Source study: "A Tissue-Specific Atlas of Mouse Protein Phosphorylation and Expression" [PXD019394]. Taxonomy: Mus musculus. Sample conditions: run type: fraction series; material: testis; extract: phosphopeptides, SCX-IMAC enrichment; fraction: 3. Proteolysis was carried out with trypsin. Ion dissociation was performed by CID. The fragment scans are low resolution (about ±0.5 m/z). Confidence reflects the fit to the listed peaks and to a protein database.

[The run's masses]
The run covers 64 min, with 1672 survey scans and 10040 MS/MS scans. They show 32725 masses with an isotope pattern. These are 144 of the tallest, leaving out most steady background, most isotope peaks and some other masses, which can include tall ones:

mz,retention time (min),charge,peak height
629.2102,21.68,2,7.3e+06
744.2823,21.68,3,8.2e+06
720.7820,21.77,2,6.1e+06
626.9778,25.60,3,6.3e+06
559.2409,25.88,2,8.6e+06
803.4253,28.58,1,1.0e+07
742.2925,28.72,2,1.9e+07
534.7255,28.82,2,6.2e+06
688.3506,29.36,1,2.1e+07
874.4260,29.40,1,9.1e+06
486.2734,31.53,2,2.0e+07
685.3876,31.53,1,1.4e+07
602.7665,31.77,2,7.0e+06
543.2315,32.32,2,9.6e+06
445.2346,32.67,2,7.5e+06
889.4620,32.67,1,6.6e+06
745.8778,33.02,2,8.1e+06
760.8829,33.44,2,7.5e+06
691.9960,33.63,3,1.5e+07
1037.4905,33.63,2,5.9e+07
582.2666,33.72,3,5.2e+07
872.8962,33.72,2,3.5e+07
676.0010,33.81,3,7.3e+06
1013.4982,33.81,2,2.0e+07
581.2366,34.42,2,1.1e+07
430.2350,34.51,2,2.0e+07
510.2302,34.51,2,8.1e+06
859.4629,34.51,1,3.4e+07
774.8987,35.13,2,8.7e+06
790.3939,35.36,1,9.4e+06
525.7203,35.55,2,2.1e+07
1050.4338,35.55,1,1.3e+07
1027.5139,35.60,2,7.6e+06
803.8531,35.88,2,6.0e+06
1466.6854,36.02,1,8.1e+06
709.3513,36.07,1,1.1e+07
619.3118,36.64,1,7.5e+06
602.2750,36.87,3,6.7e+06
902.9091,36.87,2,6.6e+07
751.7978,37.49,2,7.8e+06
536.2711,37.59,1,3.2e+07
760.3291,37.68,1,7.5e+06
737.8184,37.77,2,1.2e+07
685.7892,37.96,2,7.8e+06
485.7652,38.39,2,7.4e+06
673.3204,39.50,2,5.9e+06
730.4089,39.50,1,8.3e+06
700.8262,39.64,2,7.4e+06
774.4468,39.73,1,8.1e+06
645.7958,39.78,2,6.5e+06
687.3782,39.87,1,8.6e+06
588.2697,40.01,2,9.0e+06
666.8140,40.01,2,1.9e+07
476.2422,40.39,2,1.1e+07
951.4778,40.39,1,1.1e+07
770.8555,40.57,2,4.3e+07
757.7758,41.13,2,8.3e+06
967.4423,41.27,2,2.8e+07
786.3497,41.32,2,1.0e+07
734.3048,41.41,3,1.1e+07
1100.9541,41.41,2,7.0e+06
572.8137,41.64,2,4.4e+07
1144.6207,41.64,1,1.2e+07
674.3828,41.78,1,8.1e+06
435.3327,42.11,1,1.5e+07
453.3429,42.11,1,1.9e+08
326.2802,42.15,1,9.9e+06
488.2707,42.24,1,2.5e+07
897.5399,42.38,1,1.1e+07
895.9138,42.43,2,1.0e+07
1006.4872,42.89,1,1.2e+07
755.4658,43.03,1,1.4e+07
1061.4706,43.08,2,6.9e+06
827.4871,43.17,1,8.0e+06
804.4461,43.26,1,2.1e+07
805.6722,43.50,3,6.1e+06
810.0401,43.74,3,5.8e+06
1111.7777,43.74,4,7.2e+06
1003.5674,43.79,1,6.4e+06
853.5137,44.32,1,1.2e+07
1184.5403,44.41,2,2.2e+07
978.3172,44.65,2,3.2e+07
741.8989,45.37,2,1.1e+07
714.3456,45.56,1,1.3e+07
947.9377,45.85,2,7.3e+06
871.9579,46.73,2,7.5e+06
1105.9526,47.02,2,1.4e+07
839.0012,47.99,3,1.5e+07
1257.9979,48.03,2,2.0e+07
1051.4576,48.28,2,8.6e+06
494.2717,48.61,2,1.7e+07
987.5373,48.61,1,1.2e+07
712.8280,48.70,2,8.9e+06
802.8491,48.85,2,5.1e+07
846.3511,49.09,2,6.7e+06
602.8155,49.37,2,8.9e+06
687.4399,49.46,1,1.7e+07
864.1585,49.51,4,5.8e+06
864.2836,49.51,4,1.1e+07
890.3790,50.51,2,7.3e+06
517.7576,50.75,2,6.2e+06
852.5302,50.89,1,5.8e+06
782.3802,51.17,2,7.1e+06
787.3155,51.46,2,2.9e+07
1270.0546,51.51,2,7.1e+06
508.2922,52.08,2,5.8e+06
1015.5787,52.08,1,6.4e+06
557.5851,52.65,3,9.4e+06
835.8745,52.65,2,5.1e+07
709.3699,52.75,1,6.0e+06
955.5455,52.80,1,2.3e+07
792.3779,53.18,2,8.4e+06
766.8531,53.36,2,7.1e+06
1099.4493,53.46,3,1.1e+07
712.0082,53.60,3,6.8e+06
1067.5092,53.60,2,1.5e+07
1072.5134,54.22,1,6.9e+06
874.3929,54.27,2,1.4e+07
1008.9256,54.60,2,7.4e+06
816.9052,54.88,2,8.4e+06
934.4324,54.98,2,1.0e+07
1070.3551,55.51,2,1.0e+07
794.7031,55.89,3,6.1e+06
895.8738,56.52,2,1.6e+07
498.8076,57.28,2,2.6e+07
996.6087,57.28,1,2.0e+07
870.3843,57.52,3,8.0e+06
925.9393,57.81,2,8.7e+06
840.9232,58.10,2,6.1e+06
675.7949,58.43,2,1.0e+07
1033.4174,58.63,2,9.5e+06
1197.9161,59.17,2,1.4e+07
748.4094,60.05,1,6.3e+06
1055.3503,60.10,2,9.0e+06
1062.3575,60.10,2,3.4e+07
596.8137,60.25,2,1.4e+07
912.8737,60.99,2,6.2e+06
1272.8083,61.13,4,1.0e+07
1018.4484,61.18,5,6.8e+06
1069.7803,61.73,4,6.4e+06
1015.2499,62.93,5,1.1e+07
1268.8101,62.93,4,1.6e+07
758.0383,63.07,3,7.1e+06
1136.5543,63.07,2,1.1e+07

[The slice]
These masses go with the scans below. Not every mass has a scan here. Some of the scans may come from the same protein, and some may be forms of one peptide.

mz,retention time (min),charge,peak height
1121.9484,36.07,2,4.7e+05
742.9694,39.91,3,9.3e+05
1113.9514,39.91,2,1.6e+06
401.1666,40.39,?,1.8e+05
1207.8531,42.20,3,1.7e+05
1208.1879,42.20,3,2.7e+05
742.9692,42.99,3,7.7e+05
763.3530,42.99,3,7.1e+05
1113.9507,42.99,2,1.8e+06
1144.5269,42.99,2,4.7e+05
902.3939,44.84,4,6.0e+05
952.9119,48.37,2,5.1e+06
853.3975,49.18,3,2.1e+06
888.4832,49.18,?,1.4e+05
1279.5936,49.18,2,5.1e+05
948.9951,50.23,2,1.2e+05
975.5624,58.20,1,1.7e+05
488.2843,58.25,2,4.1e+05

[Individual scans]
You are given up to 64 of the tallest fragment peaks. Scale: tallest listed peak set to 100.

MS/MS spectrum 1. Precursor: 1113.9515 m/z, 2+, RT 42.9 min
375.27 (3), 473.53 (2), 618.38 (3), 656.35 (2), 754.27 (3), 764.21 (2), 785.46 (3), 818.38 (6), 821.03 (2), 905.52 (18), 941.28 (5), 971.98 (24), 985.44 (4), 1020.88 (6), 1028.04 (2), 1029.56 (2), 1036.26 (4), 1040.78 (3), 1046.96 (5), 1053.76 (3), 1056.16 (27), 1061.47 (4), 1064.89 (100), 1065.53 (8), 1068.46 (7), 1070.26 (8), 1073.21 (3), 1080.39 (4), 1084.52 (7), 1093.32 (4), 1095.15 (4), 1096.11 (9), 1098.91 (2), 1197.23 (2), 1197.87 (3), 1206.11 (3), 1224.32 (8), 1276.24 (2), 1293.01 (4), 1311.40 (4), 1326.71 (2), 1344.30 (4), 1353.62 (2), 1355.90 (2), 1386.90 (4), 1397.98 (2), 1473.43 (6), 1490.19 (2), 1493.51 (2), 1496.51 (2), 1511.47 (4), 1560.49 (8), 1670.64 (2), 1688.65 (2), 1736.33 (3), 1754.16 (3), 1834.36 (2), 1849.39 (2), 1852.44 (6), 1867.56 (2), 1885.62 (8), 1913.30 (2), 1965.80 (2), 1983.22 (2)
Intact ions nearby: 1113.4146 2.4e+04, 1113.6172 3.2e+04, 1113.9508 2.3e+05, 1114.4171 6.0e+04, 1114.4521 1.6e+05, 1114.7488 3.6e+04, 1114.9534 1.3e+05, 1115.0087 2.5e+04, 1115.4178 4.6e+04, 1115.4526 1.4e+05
Ions assigned:
- y3+, 375.27
- y5+, 618.38
- y7+, 818.38
- y8+, 905.52
- y9+, 1068.46
- y11+, 1344.30
- y12+, 1473.43
- y13+, 1560.49
- y14+, 1688.65
- y16++, 985.44
- y17++, 1020.88
- y18++, 1070.26
- b7+, 754.27
- b13+, 1496.51
- b16+, 1852.44
- y14-H2O+, 1670.64
- y17-H3PO4++, 971.98
- b7-H3PO4+, 656.35
- b8-H3PO4+, 785.46
- b10-H3PO4+, 1061.47
- b11-H3PO4+, 1224.32
- b12-H3PO4+, 1311.40
- b14-H3PO4+, 1511.47
- b17-H3PO4+, 1885.62
- parent-H3PO4++, 1064.89
Likeliest peptide: SVAS(ph)NQSEM(ox)EYSSLQDMPK (prob. 0.90) or SVASNQS(ph)EM(ox)EYSSLQDMPK (prob. 0.05)
Source protein: Cell cycle and apoptosis regulator protein 2 (Ccar2, Q8VDP4)

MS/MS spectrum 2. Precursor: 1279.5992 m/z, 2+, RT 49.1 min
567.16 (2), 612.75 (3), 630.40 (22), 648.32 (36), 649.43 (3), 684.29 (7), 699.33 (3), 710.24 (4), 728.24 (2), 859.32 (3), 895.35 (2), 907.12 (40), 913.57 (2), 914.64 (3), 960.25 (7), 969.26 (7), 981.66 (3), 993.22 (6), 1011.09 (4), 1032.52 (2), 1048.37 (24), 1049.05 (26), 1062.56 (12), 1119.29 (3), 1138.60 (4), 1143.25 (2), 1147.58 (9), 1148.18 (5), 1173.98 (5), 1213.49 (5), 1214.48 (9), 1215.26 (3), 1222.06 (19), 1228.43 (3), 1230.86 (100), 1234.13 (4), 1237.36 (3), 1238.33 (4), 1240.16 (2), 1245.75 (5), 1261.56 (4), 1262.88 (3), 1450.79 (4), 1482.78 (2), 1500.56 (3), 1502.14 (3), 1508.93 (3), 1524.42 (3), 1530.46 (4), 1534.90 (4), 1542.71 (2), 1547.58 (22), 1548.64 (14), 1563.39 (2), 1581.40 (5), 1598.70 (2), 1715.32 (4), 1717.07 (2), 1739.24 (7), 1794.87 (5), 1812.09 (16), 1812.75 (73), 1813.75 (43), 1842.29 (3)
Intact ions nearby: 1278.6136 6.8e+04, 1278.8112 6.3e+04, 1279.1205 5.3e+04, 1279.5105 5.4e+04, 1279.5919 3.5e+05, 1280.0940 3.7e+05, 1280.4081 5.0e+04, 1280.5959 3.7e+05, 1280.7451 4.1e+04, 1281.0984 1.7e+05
Ions assigned:
- y6+, 699.33
- y7+, 859.32
- y8+, 960.25
- y14+, 1547.58
- y17+, 1812.75
- y17++, 907.12
- y20++, 1048.37
- y22++, 1147.58
- b16+, 1598.70
- y17-H2O+, 1794.87
- b7-H3PO4+, 648.32
- b7-H2O+, 728.24
- b10-H3PO4+, 913.57
- b10-H2O+, 993.22
- b16-H3PO4+, 1500.56
- parent-H3PO4++, 1230.86
- b7-H3PO4+ iso1, 649.43
- y14+ iso1, 1548.64
- y17+ iso1, 1813.75
Likeliest peptide: S(ph)PPTPSVPPAPC(cam)TASATC(cam)SLLNPR (prob. 0.90)
Source protein: Polynucleotide 5'-hydroxyl-kinase NOL9 (Nol9, Q3TZX8)

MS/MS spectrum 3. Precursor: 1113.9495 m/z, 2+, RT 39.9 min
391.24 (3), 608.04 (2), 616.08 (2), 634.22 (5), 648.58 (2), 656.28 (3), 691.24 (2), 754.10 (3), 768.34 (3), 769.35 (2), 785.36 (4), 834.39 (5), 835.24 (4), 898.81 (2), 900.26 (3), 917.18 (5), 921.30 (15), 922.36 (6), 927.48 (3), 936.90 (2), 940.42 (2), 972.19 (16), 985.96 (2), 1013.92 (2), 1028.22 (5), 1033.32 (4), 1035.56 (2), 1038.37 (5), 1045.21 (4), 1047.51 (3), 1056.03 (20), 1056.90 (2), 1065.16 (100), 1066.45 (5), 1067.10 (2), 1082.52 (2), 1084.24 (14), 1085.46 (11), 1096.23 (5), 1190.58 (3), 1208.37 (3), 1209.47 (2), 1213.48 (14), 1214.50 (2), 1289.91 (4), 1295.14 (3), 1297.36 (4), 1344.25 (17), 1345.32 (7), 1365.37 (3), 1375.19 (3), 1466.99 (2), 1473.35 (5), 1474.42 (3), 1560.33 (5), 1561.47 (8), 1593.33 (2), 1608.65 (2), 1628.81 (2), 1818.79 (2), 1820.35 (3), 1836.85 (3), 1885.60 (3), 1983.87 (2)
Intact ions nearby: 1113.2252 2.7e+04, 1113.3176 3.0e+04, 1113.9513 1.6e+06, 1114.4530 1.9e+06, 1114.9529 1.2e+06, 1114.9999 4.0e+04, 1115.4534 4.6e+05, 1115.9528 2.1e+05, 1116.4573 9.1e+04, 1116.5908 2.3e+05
The same precursor as scan 1, but 3 min earlier. A modification may sit on another residue here, which would move the fragments between the two sites. The peaks in common include that scan's b7+, y11+, y12+ and y13+.
Ions assigned:
- y3+, 391.24
- y5+, 634.22
- y7+, 834.39
- y8+, 921.30
- y9+, 1084.24
- y10+, 1213.48
- y11+, 1344.25
- y12+, 1473.35
- y13+, 1560.33
- b7+, 754.10
- b14+, 1593.33
- y9-H2O+, 1066.45
- y17-H3PO4++, 972.19
- b7-H3PO4+, 656.28
- b8-H3PO4+, 785.36
- b10-H3PO4+, 1045.21
- b11-H3PO4+, 1208.37
- b12-H2O+, 1375.19
- b17-H3PO4+, 1885.60
- a12+, 1365.37
- parent-H3PO4++, 1065.16
- y8+ iso1, 922.36
- b11-H3PO4+ iso1, 1209.47
- y10+ iso1, 1214.50
- y11+ iso1, 1345.32
- y12+ iso1, 1474.42
Likeliest peptide: SVAS(ph)NQSEMEYSSLQDM(ox)PK (prob. 0.70) or S(ph)VASNQSEMEYSSLQDM(ox)PK (prob. 0.25)
Source protein: Cell cycle and apoptosis regulator protein 2 (Ccar2, Q8VDP4)

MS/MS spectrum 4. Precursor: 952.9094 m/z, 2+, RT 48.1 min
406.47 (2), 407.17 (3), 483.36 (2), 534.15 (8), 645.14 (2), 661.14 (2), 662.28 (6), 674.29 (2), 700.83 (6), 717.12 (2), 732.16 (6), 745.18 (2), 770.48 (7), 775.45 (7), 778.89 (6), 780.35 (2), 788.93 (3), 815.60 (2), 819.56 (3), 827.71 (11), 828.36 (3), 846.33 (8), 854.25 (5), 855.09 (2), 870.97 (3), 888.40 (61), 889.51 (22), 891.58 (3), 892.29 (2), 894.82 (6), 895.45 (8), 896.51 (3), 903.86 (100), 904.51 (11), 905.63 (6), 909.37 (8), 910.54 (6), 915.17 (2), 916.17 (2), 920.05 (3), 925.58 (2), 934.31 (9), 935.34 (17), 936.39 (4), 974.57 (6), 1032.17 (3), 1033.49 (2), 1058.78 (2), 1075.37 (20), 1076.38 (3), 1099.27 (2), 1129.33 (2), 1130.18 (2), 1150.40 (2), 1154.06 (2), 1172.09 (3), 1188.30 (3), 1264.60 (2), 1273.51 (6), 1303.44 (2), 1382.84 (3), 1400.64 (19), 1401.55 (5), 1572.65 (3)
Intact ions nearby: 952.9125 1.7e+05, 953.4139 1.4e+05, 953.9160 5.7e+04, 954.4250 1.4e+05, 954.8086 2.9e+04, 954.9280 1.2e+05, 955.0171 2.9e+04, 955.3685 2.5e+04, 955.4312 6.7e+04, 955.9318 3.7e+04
Ions assigned:
- y4+, 534.15
- y5+, 662.28
- y7+, 846.33
- y8+, 974.57
- y9+, 1075.37
- y12+, 1400.64
- y12++, 700.83
- y14++, 827.71
- y15++, 909.37
- b6+, 717.12
- y14-H3PO4++, 778.89
- b4-H3PO4+, 407.17
- b7-H3PO4+, 732.16
- b12-H3PO4+, 1273.51
- parent-H3PO4++, 903.86
- y9+ iso1, 1076.38
- y12+ iso1, 1401.55
Likeliest peptide: SYSS(ph)PDITQALQEEEK (prob. 0.70) or SYS(ph)SPDITQALQEEEK (prob. 0.30)
Source protein: Ubiquitin carboxyl-terminal hydrolase 8 (Usp8, Q80U87)

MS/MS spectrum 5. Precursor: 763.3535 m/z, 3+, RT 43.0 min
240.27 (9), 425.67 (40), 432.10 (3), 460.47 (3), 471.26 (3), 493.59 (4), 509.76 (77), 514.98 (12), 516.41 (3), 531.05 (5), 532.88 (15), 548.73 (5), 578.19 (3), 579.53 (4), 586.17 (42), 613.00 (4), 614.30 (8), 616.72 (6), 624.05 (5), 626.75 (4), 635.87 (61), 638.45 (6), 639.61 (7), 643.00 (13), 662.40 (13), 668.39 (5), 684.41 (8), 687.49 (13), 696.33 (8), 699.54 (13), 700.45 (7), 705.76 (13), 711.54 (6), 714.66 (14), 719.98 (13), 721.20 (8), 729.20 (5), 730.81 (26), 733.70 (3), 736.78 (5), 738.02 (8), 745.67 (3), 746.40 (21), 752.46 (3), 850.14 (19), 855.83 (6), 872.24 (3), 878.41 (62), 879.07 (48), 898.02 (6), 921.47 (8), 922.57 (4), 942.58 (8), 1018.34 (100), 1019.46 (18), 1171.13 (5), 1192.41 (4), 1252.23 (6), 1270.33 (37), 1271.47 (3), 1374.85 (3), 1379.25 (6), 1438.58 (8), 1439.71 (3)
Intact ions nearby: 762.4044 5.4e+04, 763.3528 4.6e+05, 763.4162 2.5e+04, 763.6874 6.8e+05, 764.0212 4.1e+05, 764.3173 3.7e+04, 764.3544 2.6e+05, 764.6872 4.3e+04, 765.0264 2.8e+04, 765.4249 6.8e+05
Ions assigned:
- y3+, 432.10
- y7+, 850.14
- y7++, 425.67
- y9+, 1018.34
- y9++, 509.76
- y12++, 687.49
- y13++, 736.78
- y16++, 878.41
- y19+++, 705.76
- b4+, 532.88
- b6+, 729.20
- b10++, 586.17
- b11+, 1270.33
- b11++, 635.87
- b12++, 684.41
- b13+, 1438.58
- b13++, 719.98
- y9-H3PO4++, 460.47
- y12-H3PO4++, 638.45
- b4-H2O+, 514.98
- b11-H2O++, 626.75
- parent-H3PO4+++, 730.81
- y9+ iso1, 1019.46
- b11+ iso1, 1271.47
- b13+ iso1, 1439.71
Likeliest peptide: (ac)-METEPVSVQKVPAPPGS(ph)PC(cam)R (prob. 0.99)
Source protein: Protein PML (Pml, Q60953)

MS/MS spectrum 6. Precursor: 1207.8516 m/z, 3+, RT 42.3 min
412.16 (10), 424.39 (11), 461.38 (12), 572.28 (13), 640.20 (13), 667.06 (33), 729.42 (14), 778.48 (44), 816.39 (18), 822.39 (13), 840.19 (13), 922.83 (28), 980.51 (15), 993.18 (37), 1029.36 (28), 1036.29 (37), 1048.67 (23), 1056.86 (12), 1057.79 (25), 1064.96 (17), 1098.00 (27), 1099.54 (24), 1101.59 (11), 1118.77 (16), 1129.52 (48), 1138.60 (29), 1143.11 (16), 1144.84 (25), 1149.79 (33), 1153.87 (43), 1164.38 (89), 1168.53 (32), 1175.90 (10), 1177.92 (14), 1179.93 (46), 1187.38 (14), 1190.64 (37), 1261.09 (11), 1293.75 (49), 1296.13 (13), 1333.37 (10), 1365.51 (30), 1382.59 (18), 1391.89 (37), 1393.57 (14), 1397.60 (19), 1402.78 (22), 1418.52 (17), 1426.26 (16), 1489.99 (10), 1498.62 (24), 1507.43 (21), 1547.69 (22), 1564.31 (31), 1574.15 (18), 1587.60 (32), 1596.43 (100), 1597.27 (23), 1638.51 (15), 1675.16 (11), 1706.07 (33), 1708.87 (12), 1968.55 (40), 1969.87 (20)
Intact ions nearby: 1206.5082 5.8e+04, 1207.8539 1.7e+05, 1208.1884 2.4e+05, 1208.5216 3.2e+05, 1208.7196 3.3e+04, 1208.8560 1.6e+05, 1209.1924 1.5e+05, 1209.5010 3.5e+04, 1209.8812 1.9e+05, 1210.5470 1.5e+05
Ions assigned:
- y7+, 840.19
- y9+, 1036.29
- y19++, 1029.36
- y20++, 1057.79
- y21++, 1101.59
- y23++, 1187.38
- y24++, 1261.09
- y25++, 1296.13
- y27++, 1397.60
- y29++, 1498.62
- y31++, 1596.43
- b16+, 1507.43
- b17+, 1564.31
- b21+, 1968.55
- b27++, 1293.75
- b29++, 1391.89
- y19-H3PO4++, 980.51
- y20-H2O++, 1048.67
- y23-H3PO4++, 1138.60
- y31-H2O++, 1587.60
- b25-H3PO4++, 1144.84
- b29-H2O++, 1382.59
- b30-H3PO4++, 1426.26
- b35-H3PO4++, 1675.16
- y15-H3PO4++ or y14++, 778.48
- y31+++ or y32-H3PO4+++, 1064.96
- b28-NH3++ or b28-H2O++, 1333.37
- y31-H3PO4++ or y30++, 1547.69
Likeliest peptide: SAGDVPVTTSDAFATSGGM(ox)AEPGS(ph)PKAPVS(ph)PDSAQR (prob. 0.85) or SAGDVPVTTSDAFATSGGM(ox)AEPGS(ph)PKAPVSPDS(ph)AQR (prob. 0.10)
Source protein: Undifferentiated embryonic cell transcription factor 1 (Utf1, Q6J1H4)

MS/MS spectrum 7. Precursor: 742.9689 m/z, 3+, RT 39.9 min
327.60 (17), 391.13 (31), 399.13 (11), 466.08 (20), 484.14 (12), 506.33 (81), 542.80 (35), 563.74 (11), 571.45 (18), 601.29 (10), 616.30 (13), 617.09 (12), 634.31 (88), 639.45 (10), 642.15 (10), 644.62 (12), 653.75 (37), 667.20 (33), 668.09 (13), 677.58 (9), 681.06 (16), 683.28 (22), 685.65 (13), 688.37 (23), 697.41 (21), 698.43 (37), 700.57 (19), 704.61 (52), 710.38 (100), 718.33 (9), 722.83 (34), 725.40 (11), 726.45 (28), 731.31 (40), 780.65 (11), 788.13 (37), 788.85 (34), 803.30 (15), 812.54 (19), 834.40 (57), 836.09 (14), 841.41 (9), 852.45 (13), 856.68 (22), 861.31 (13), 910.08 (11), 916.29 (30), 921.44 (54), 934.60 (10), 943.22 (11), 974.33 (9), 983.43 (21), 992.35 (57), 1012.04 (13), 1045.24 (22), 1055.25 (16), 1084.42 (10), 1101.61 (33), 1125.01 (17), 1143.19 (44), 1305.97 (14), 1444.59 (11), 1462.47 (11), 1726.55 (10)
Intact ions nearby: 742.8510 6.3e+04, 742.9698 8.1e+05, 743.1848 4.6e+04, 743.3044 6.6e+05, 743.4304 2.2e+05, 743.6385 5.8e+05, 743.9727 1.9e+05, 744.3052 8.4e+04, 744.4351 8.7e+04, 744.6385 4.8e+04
Ions assigned:
- y3+, 391.13
- y4+, 506.33
- y5+, 634.31
- y7+, 834.40
- y8+, 921.44
- y9+, 1084.42
- y9++, 542.80
- y13++, 780.65
- b6+, 667.20
- b11++, 653.75
- b12++, 697.41
- b15++, 861.31
- b17++, 992.35
- y5-H2O+, 616.30
- y14-H2O++, 836.09
- y17-H2O++, 1012.04
- b9-H3PO4+, 916.29
- b12-H2O++, 688.37
- b15-H3PO4++, 812.54
- b15-H2O++, 852.45
- b16-H2O++, 910.08
- b17-H2O++, 983.43
- parent-H3PO4+++, 710.38
- b6+ iso1, 668.09
Likeliest peptide: SVAS(ph)NQSEMEYSSLQDM(ox)PK (prob. 0.55) or S(ph)VASNQSEMEYSSLQDM(ox)PK (prob. 0.35) or SVASNQS(ph)EMEYSSLQDM(ox)PK (prob. 0.05)
Source protein: Cell cycle and apoptosis regulator protein 2 (Ccar2, Q8VDP4)

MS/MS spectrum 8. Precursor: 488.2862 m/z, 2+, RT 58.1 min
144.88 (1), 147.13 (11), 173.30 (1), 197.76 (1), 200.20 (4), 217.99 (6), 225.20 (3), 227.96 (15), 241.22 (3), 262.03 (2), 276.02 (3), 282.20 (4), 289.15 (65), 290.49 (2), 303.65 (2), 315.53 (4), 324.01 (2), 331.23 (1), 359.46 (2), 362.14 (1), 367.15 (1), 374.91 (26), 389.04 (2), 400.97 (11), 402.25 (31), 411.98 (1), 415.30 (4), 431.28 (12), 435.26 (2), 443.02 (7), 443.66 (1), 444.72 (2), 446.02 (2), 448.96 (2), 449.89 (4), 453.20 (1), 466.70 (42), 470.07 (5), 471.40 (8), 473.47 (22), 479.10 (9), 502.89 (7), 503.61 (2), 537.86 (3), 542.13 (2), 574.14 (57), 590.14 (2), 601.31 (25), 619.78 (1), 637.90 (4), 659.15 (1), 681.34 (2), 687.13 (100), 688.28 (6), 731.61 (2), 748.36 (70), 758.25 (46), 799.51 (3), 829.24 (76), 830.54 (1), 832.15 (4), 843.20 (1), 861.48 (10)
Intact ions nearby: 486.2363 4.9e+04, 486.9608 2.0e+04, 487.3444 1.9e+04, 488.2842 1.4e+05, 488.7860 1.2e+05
Ions assigned:
- y1+, 147.13
- y2+, 217.99
- y3+, 289.15
- y4+, 402.25
- y6+, 601.31
- y7+, 748.36
- y8+, 861.48
- y8++, 431.28
- b2+, 227.96
- b3+, 374.91
- b5+, 574.14
- b6+, 687.13
- b7+, 758.25
- b8+, 829.24
- parent-H2O++, 479.10
- b6+ iso1, 688.28
Likeliest peptide: (carb)-AIFQAIAAK (prob. 0.90)
Source protein: 6-phosphogluconate dehydrogenase, decarboxylating (Pgd, Q9DCD0)

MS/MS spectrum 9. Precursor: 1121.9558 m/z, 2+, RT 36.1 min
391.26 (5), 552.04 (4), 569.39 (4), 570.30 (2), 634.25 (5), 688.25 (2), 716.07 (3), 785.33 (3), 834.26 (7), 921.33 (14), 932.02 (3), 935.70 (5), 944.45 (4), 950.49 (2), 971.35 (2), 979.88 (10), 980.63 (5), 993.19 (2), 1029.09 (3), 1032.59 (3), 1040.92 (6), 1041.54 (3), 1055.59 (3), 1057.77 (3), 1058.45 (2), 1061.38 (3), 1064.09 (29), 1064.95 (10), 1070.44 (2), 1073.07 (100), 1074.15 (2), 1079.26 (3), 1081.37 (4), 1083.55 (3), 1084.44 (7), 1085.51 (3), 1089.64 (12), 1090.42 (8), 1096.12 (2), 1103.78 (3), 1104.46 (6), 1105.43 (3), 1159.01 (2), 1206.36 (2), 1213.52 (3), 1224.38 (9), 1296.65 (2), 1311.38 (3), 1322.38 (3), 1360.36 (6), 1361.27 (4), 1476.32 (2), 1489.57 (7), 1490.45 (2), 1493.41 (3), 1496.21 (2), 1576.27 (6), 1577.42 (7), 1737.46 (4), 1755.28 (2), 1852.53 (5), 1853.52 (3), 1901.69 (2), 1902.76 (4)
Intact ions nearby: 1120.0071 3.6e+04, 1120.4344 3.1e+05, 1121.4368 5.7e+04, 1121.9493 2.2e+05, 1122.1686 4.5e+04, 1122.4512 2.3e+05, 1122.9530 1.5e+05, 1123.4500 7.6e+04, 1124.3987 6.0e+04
Compared with scan 1, this peptide measures about 16.01 Da heavier. Shared peaks include scan 1's b16+. Moved by the same mass: scan 1's y3+ to 391.26, y5+ to 634.25, y7+ to 834.26, y8+ to 921.33, y9+ to 1084.44.
Ions assigned:
- y3+, 391.26
- y5+, 634.25
- y7+, 834.26
- y8+, 921.33
- y9+, 1084.44
- y10+, 1213.52
- y11+, 1360.36
- y12+, 1489.57
- y16++, 993.19
- b11+, 1322.38
- b15+, 1737.46
- b16+, 1852.53
- y16-H3PO4++, 944.45
- y17-H3PO4++, 979.88
- b6-H3PO4+, 569.39
- b8-H3PO4+, 785.33
- b10-H3PO4+, 1061.38
- b11-H3PO4+, 1224.38
- b12-H3PO4+, 1311.38
- b17-H3PO4+, 1901.69
- parent-H3PO4++, 1073.07
- b6-H3PO4+ iso1, 570.30
- y9+ iso1, 1085.51
- y11+ iso1, 1361.27
- y12+ iso1, 1490.45
- b16+ iso1, 1853.52
Likeliest peptide: SVAS(ph)NQSEM(ox)EYSSLQDM(ox)PK (prob. 0.75) or SVASNQS(ph)EM(ox)EYSSLQDM(ox)PK (prob. 0.20)
Source protein: Cell cycle and apoptosis regulator protein 2 (Ccar2, Q8VDP4)

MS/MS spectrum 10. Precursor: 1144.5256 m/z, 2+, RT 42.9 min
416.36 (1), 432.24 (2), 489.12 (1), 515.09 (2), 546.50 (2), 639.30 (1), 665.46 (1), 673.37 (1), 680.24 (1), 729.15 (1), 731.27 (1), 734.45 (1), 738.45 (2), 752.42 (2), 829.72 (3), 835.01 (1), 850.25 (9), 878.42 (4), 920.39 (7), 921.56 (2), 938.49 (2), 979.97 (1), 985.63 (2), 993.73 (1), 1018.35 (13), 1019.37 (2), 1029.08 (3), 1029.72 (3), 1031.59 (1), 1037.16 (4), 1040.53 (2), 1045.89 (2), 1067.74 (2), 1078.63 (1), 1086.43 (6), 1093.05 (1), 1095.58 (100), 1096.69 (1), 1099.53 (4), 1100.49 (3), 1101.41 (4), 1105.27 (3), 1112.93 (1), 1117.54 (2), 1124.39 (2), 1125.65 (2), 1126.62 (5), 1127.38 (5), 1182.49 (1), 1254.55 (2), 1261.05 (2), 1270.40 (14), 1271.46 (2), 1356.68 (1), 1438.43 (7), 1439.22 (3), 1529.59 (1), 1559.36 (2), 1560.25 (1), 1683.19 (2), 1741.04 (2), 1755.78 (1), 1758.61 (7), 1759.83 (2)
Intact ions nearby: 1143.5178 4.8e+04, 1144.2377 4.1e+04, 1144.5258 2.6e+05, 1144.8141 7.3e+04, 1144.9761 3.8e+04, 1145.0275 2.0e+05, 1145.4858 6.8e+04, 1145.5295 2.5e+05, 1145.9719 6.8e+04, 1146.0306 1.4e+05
The same neutral mass as scan 5, at another charge and at about the same time. Shared peaks include that scan's b11+, b13+, y3+, y7+, y9+ and y16++.
Ions assigned:
- y3+, 432.24
- y7+, 850.25
- y9+, 1018.35
- y16++, 878.42
- b11+, 1270.40
- b13+, 1438.43
- y9-H3PO4+, 920.39
- y10-H2O+, 1099.53
- b4-H2O+, 515.09
- b17-H3PO4+, 1758.61
- parent-H3PO4++, 1095.58
- y9-H3PO4+ iso1, 921.56
- b11+ iso1, 1271.46
Likeliest peptide: (ac)-METEPVSVQKVPAPPGS(ph)PC(cam)R (prob. 0.90)
Source protein: Protein PML (Pml, Q60953)

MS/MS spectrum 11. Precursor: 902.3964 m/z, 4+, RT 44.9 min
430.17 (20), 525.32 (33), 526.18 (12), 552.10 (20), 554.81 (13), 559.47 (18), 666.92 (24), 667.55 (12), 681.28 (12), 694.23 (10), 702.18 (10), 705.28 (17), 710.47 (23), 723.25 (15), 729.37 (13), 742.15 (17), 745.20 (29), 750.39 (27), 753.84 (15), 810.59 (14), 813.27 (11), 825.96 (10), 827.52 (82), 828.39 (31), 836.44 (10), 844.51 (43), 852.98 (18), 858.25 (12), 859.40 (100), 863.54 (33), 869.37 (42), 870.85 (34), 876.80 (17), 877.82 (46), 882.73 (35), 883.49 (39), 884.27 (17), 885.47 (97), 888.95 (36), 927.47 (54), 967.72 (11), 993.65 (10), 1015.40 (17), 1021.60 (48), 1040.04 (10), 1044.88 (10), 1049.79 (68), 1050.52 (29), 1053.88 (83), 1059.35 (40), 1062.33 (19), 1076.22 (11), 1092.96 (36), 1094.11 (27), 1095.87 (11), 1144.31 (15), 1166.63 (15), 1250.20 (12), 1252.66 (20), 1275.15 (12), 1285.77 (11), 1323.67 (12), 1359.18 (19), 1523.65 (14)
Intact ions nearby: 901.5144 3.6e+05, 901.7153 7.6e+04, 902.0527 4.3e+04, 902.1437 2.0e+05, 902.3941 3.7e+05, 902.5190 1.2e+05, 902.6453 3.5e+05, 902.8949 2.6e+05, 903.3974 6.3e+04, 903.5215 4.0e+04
Ions assigned:
- y12++, 666.92
- y13++, 750.39
- y15++, 827.52
- y19++, 1021.60
- y20++, 1049.79
- y22++, 1144.31
- y25+++, 859.40
- b5+, 430.17
- b19++, 876.80
- b23++, 1053.88
- b26++, 1250.20
- b27++, 1285.77
- parent-H3PO4++++, 877.82
Likeliest peptide: SAGDVPVTTSDAFATSGGMAEPGS(ph)PKAPVS(ph)PDSAQR isolated at M+1 (prob. 0.65) or SAGDVPVTTSDAFATSGGMAEPGS(ph)PKAPVSPDS(ph)AQR isolated at M+1 (prob. 0.25)
Source protein: Undifferentiated embryonic cell transcription factor 1 (Utf1, Q6J1H4)

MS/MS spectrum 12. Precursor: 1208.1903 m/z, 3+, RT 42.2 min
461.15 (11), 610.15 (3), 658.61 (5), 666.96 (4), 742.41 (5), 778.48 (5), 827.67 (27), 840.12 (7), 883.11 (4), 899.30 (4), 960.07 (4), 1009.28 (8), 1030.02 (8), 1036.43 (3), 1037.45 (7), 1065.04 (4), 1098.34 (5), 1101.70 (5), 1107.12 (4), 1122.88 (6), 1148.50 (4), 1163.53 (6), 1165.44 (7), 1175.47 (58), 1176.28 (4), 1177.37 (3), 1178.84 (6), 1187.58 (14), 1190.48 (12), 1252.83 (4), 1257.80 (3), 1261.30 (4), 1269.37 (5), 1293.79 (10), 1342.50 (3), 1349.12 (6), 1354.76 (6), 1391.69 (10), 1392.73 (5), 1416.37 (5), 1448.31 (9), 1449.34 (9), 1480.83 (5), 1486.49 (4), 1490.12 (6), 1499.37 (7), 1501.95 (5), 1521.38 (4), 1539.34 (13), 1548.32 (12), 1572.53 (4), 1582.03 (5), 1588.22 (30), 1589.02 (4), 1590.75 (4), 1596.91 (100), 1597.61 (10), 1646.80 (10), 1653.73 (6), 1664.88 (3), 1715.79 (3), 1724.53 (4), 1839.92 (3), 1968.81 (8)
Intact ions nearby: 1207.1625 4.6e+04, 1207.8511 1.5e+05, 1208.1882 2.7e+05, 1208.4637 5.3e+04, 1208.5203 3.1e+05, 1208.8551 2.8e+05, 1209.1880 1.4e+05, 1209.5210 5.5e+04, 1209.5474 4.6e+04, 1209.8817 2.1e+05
Ions assigned:
- y4+, 461.15
- y7+, 840.12
- y9+, 1036.43
- y15+, 1653.73
- y15++, 827.67
- y23++, 1187.58
- y28++, 1448.31
- y30++, 1548.32
- y31++, 1596.91
- b21+, 1968.81
- b27++, 1293.79
- b29++, 1391.69
- y7-H3PO4+, 742.41
- y10-H3PO4+, 1009.28
- y29-H3PO4++, 1449.34
- y32-H3PO4++, 1597.61
- b29-H3PO4++, 1342.50
- parent-H3PO4+++, 1175.47
Likeliest peptide: SAGDVPVTTSDAFATSGGM(ox)AEPGS(ph)PKAPVS(ph)PDSAQR isolated at M+1 (prob. 0.85) or SAGDVPVTTSDAFATSGGM(ox)AEPGS(ph)PKAPVSPDS(ph)AQR isolated at M+1 (prob. 0.10)
Source protein: Undifferentiated embryonic cell transcription factor 1 (Utf1, Q6J1H4)

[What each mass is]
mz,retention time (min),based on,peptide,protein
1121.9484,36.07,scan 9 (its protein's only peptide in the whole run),SVAS(ph)NQSEM(ox)EYSSLQDM(ox)PK (site uncertain),Ccar2 (rests on one peptide)
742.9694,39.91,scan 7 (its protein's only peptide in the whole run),SVAS(ph)NQSEMEYSSLQDM(ox)PK (site uncertain),Ccar2 (rests on one peptide)
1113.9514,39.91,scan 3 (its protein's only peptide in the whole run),SVAS(ph)NQSEMEYSSLQDM(ox)PK (site uncertain),Ccar2 (rests on one peptide)
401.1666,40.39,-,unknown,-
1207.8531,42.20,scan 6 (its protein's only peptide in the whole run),SAGDVPVTTSDAFATSGGM(ox)AEPGS(ph)PKAPVS(ph)PDSAQR (site uncertain),Utf1 (rests on one peptide)
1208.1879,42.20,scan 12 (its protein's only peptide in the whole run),SAGDVPVTTSDAFATSGGM(ox)AEPGS(ph)PKAPVS(ph)PDSAQR isolated at M+1 (site uncertain),Utf1 (rests on one peptide)
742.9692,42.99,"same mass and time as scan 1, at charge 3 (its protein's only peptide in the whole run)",SVAS(ph)NQSEM(ox)EYSSLQDMPK (site uncertain),Ccar2 (rests on one peptide)
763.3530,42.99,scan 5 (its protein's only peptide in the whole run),(ac)-METEPVSVQKVPAPPGS(ph)PC(cam)R,Pml (rests on one peptide)
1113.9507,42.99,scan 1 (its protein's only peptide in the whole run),SVAS(ph)NQSEM(ox)EYSSLQDMPK (site uncertain),Ccar2 (rests on one peptide)
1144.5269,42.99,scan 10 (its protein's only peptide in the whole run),(ac)-METEPVSVQKVPAPPGS(ph)PC(cam)R,Pml (rests on one peptide)
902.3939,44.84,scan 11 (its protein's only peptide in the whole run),SAGDVPVTTSDAFATSGGMAEPGS(ph)PKAPVS(ph)PDSAQR isolated at M+1 (site uncertain),Utf1 (rests on one peptide)
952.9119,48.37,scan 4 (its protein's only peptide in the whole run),SYSS(ph)PDITQALQEEEK (site uncertain),Usp8 (rests on one peptide)
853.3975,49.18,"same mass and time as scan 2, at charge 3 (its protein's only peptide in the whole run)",S(ph)PPTPSVPPAPC(cam)TASATC(cam)SLLNPR,Nol9 (rests on one peptide)
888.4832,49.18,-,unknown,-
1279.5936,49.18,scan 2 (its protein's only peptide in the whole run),S(ph)PPTPSVPPAPC(cam)TASATC(cam)SLLNPR,Nol9 (rests on one peptide)
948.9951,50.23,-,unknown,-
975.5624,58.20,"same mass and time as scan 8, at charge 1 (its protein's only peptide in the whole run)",(carb)-AIFQAIAAK,Pgd (rests on one peptide)
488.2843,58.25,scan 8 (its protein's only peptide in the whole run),(carb)-AIFQAIAAK,Pgd (rests on one peptide)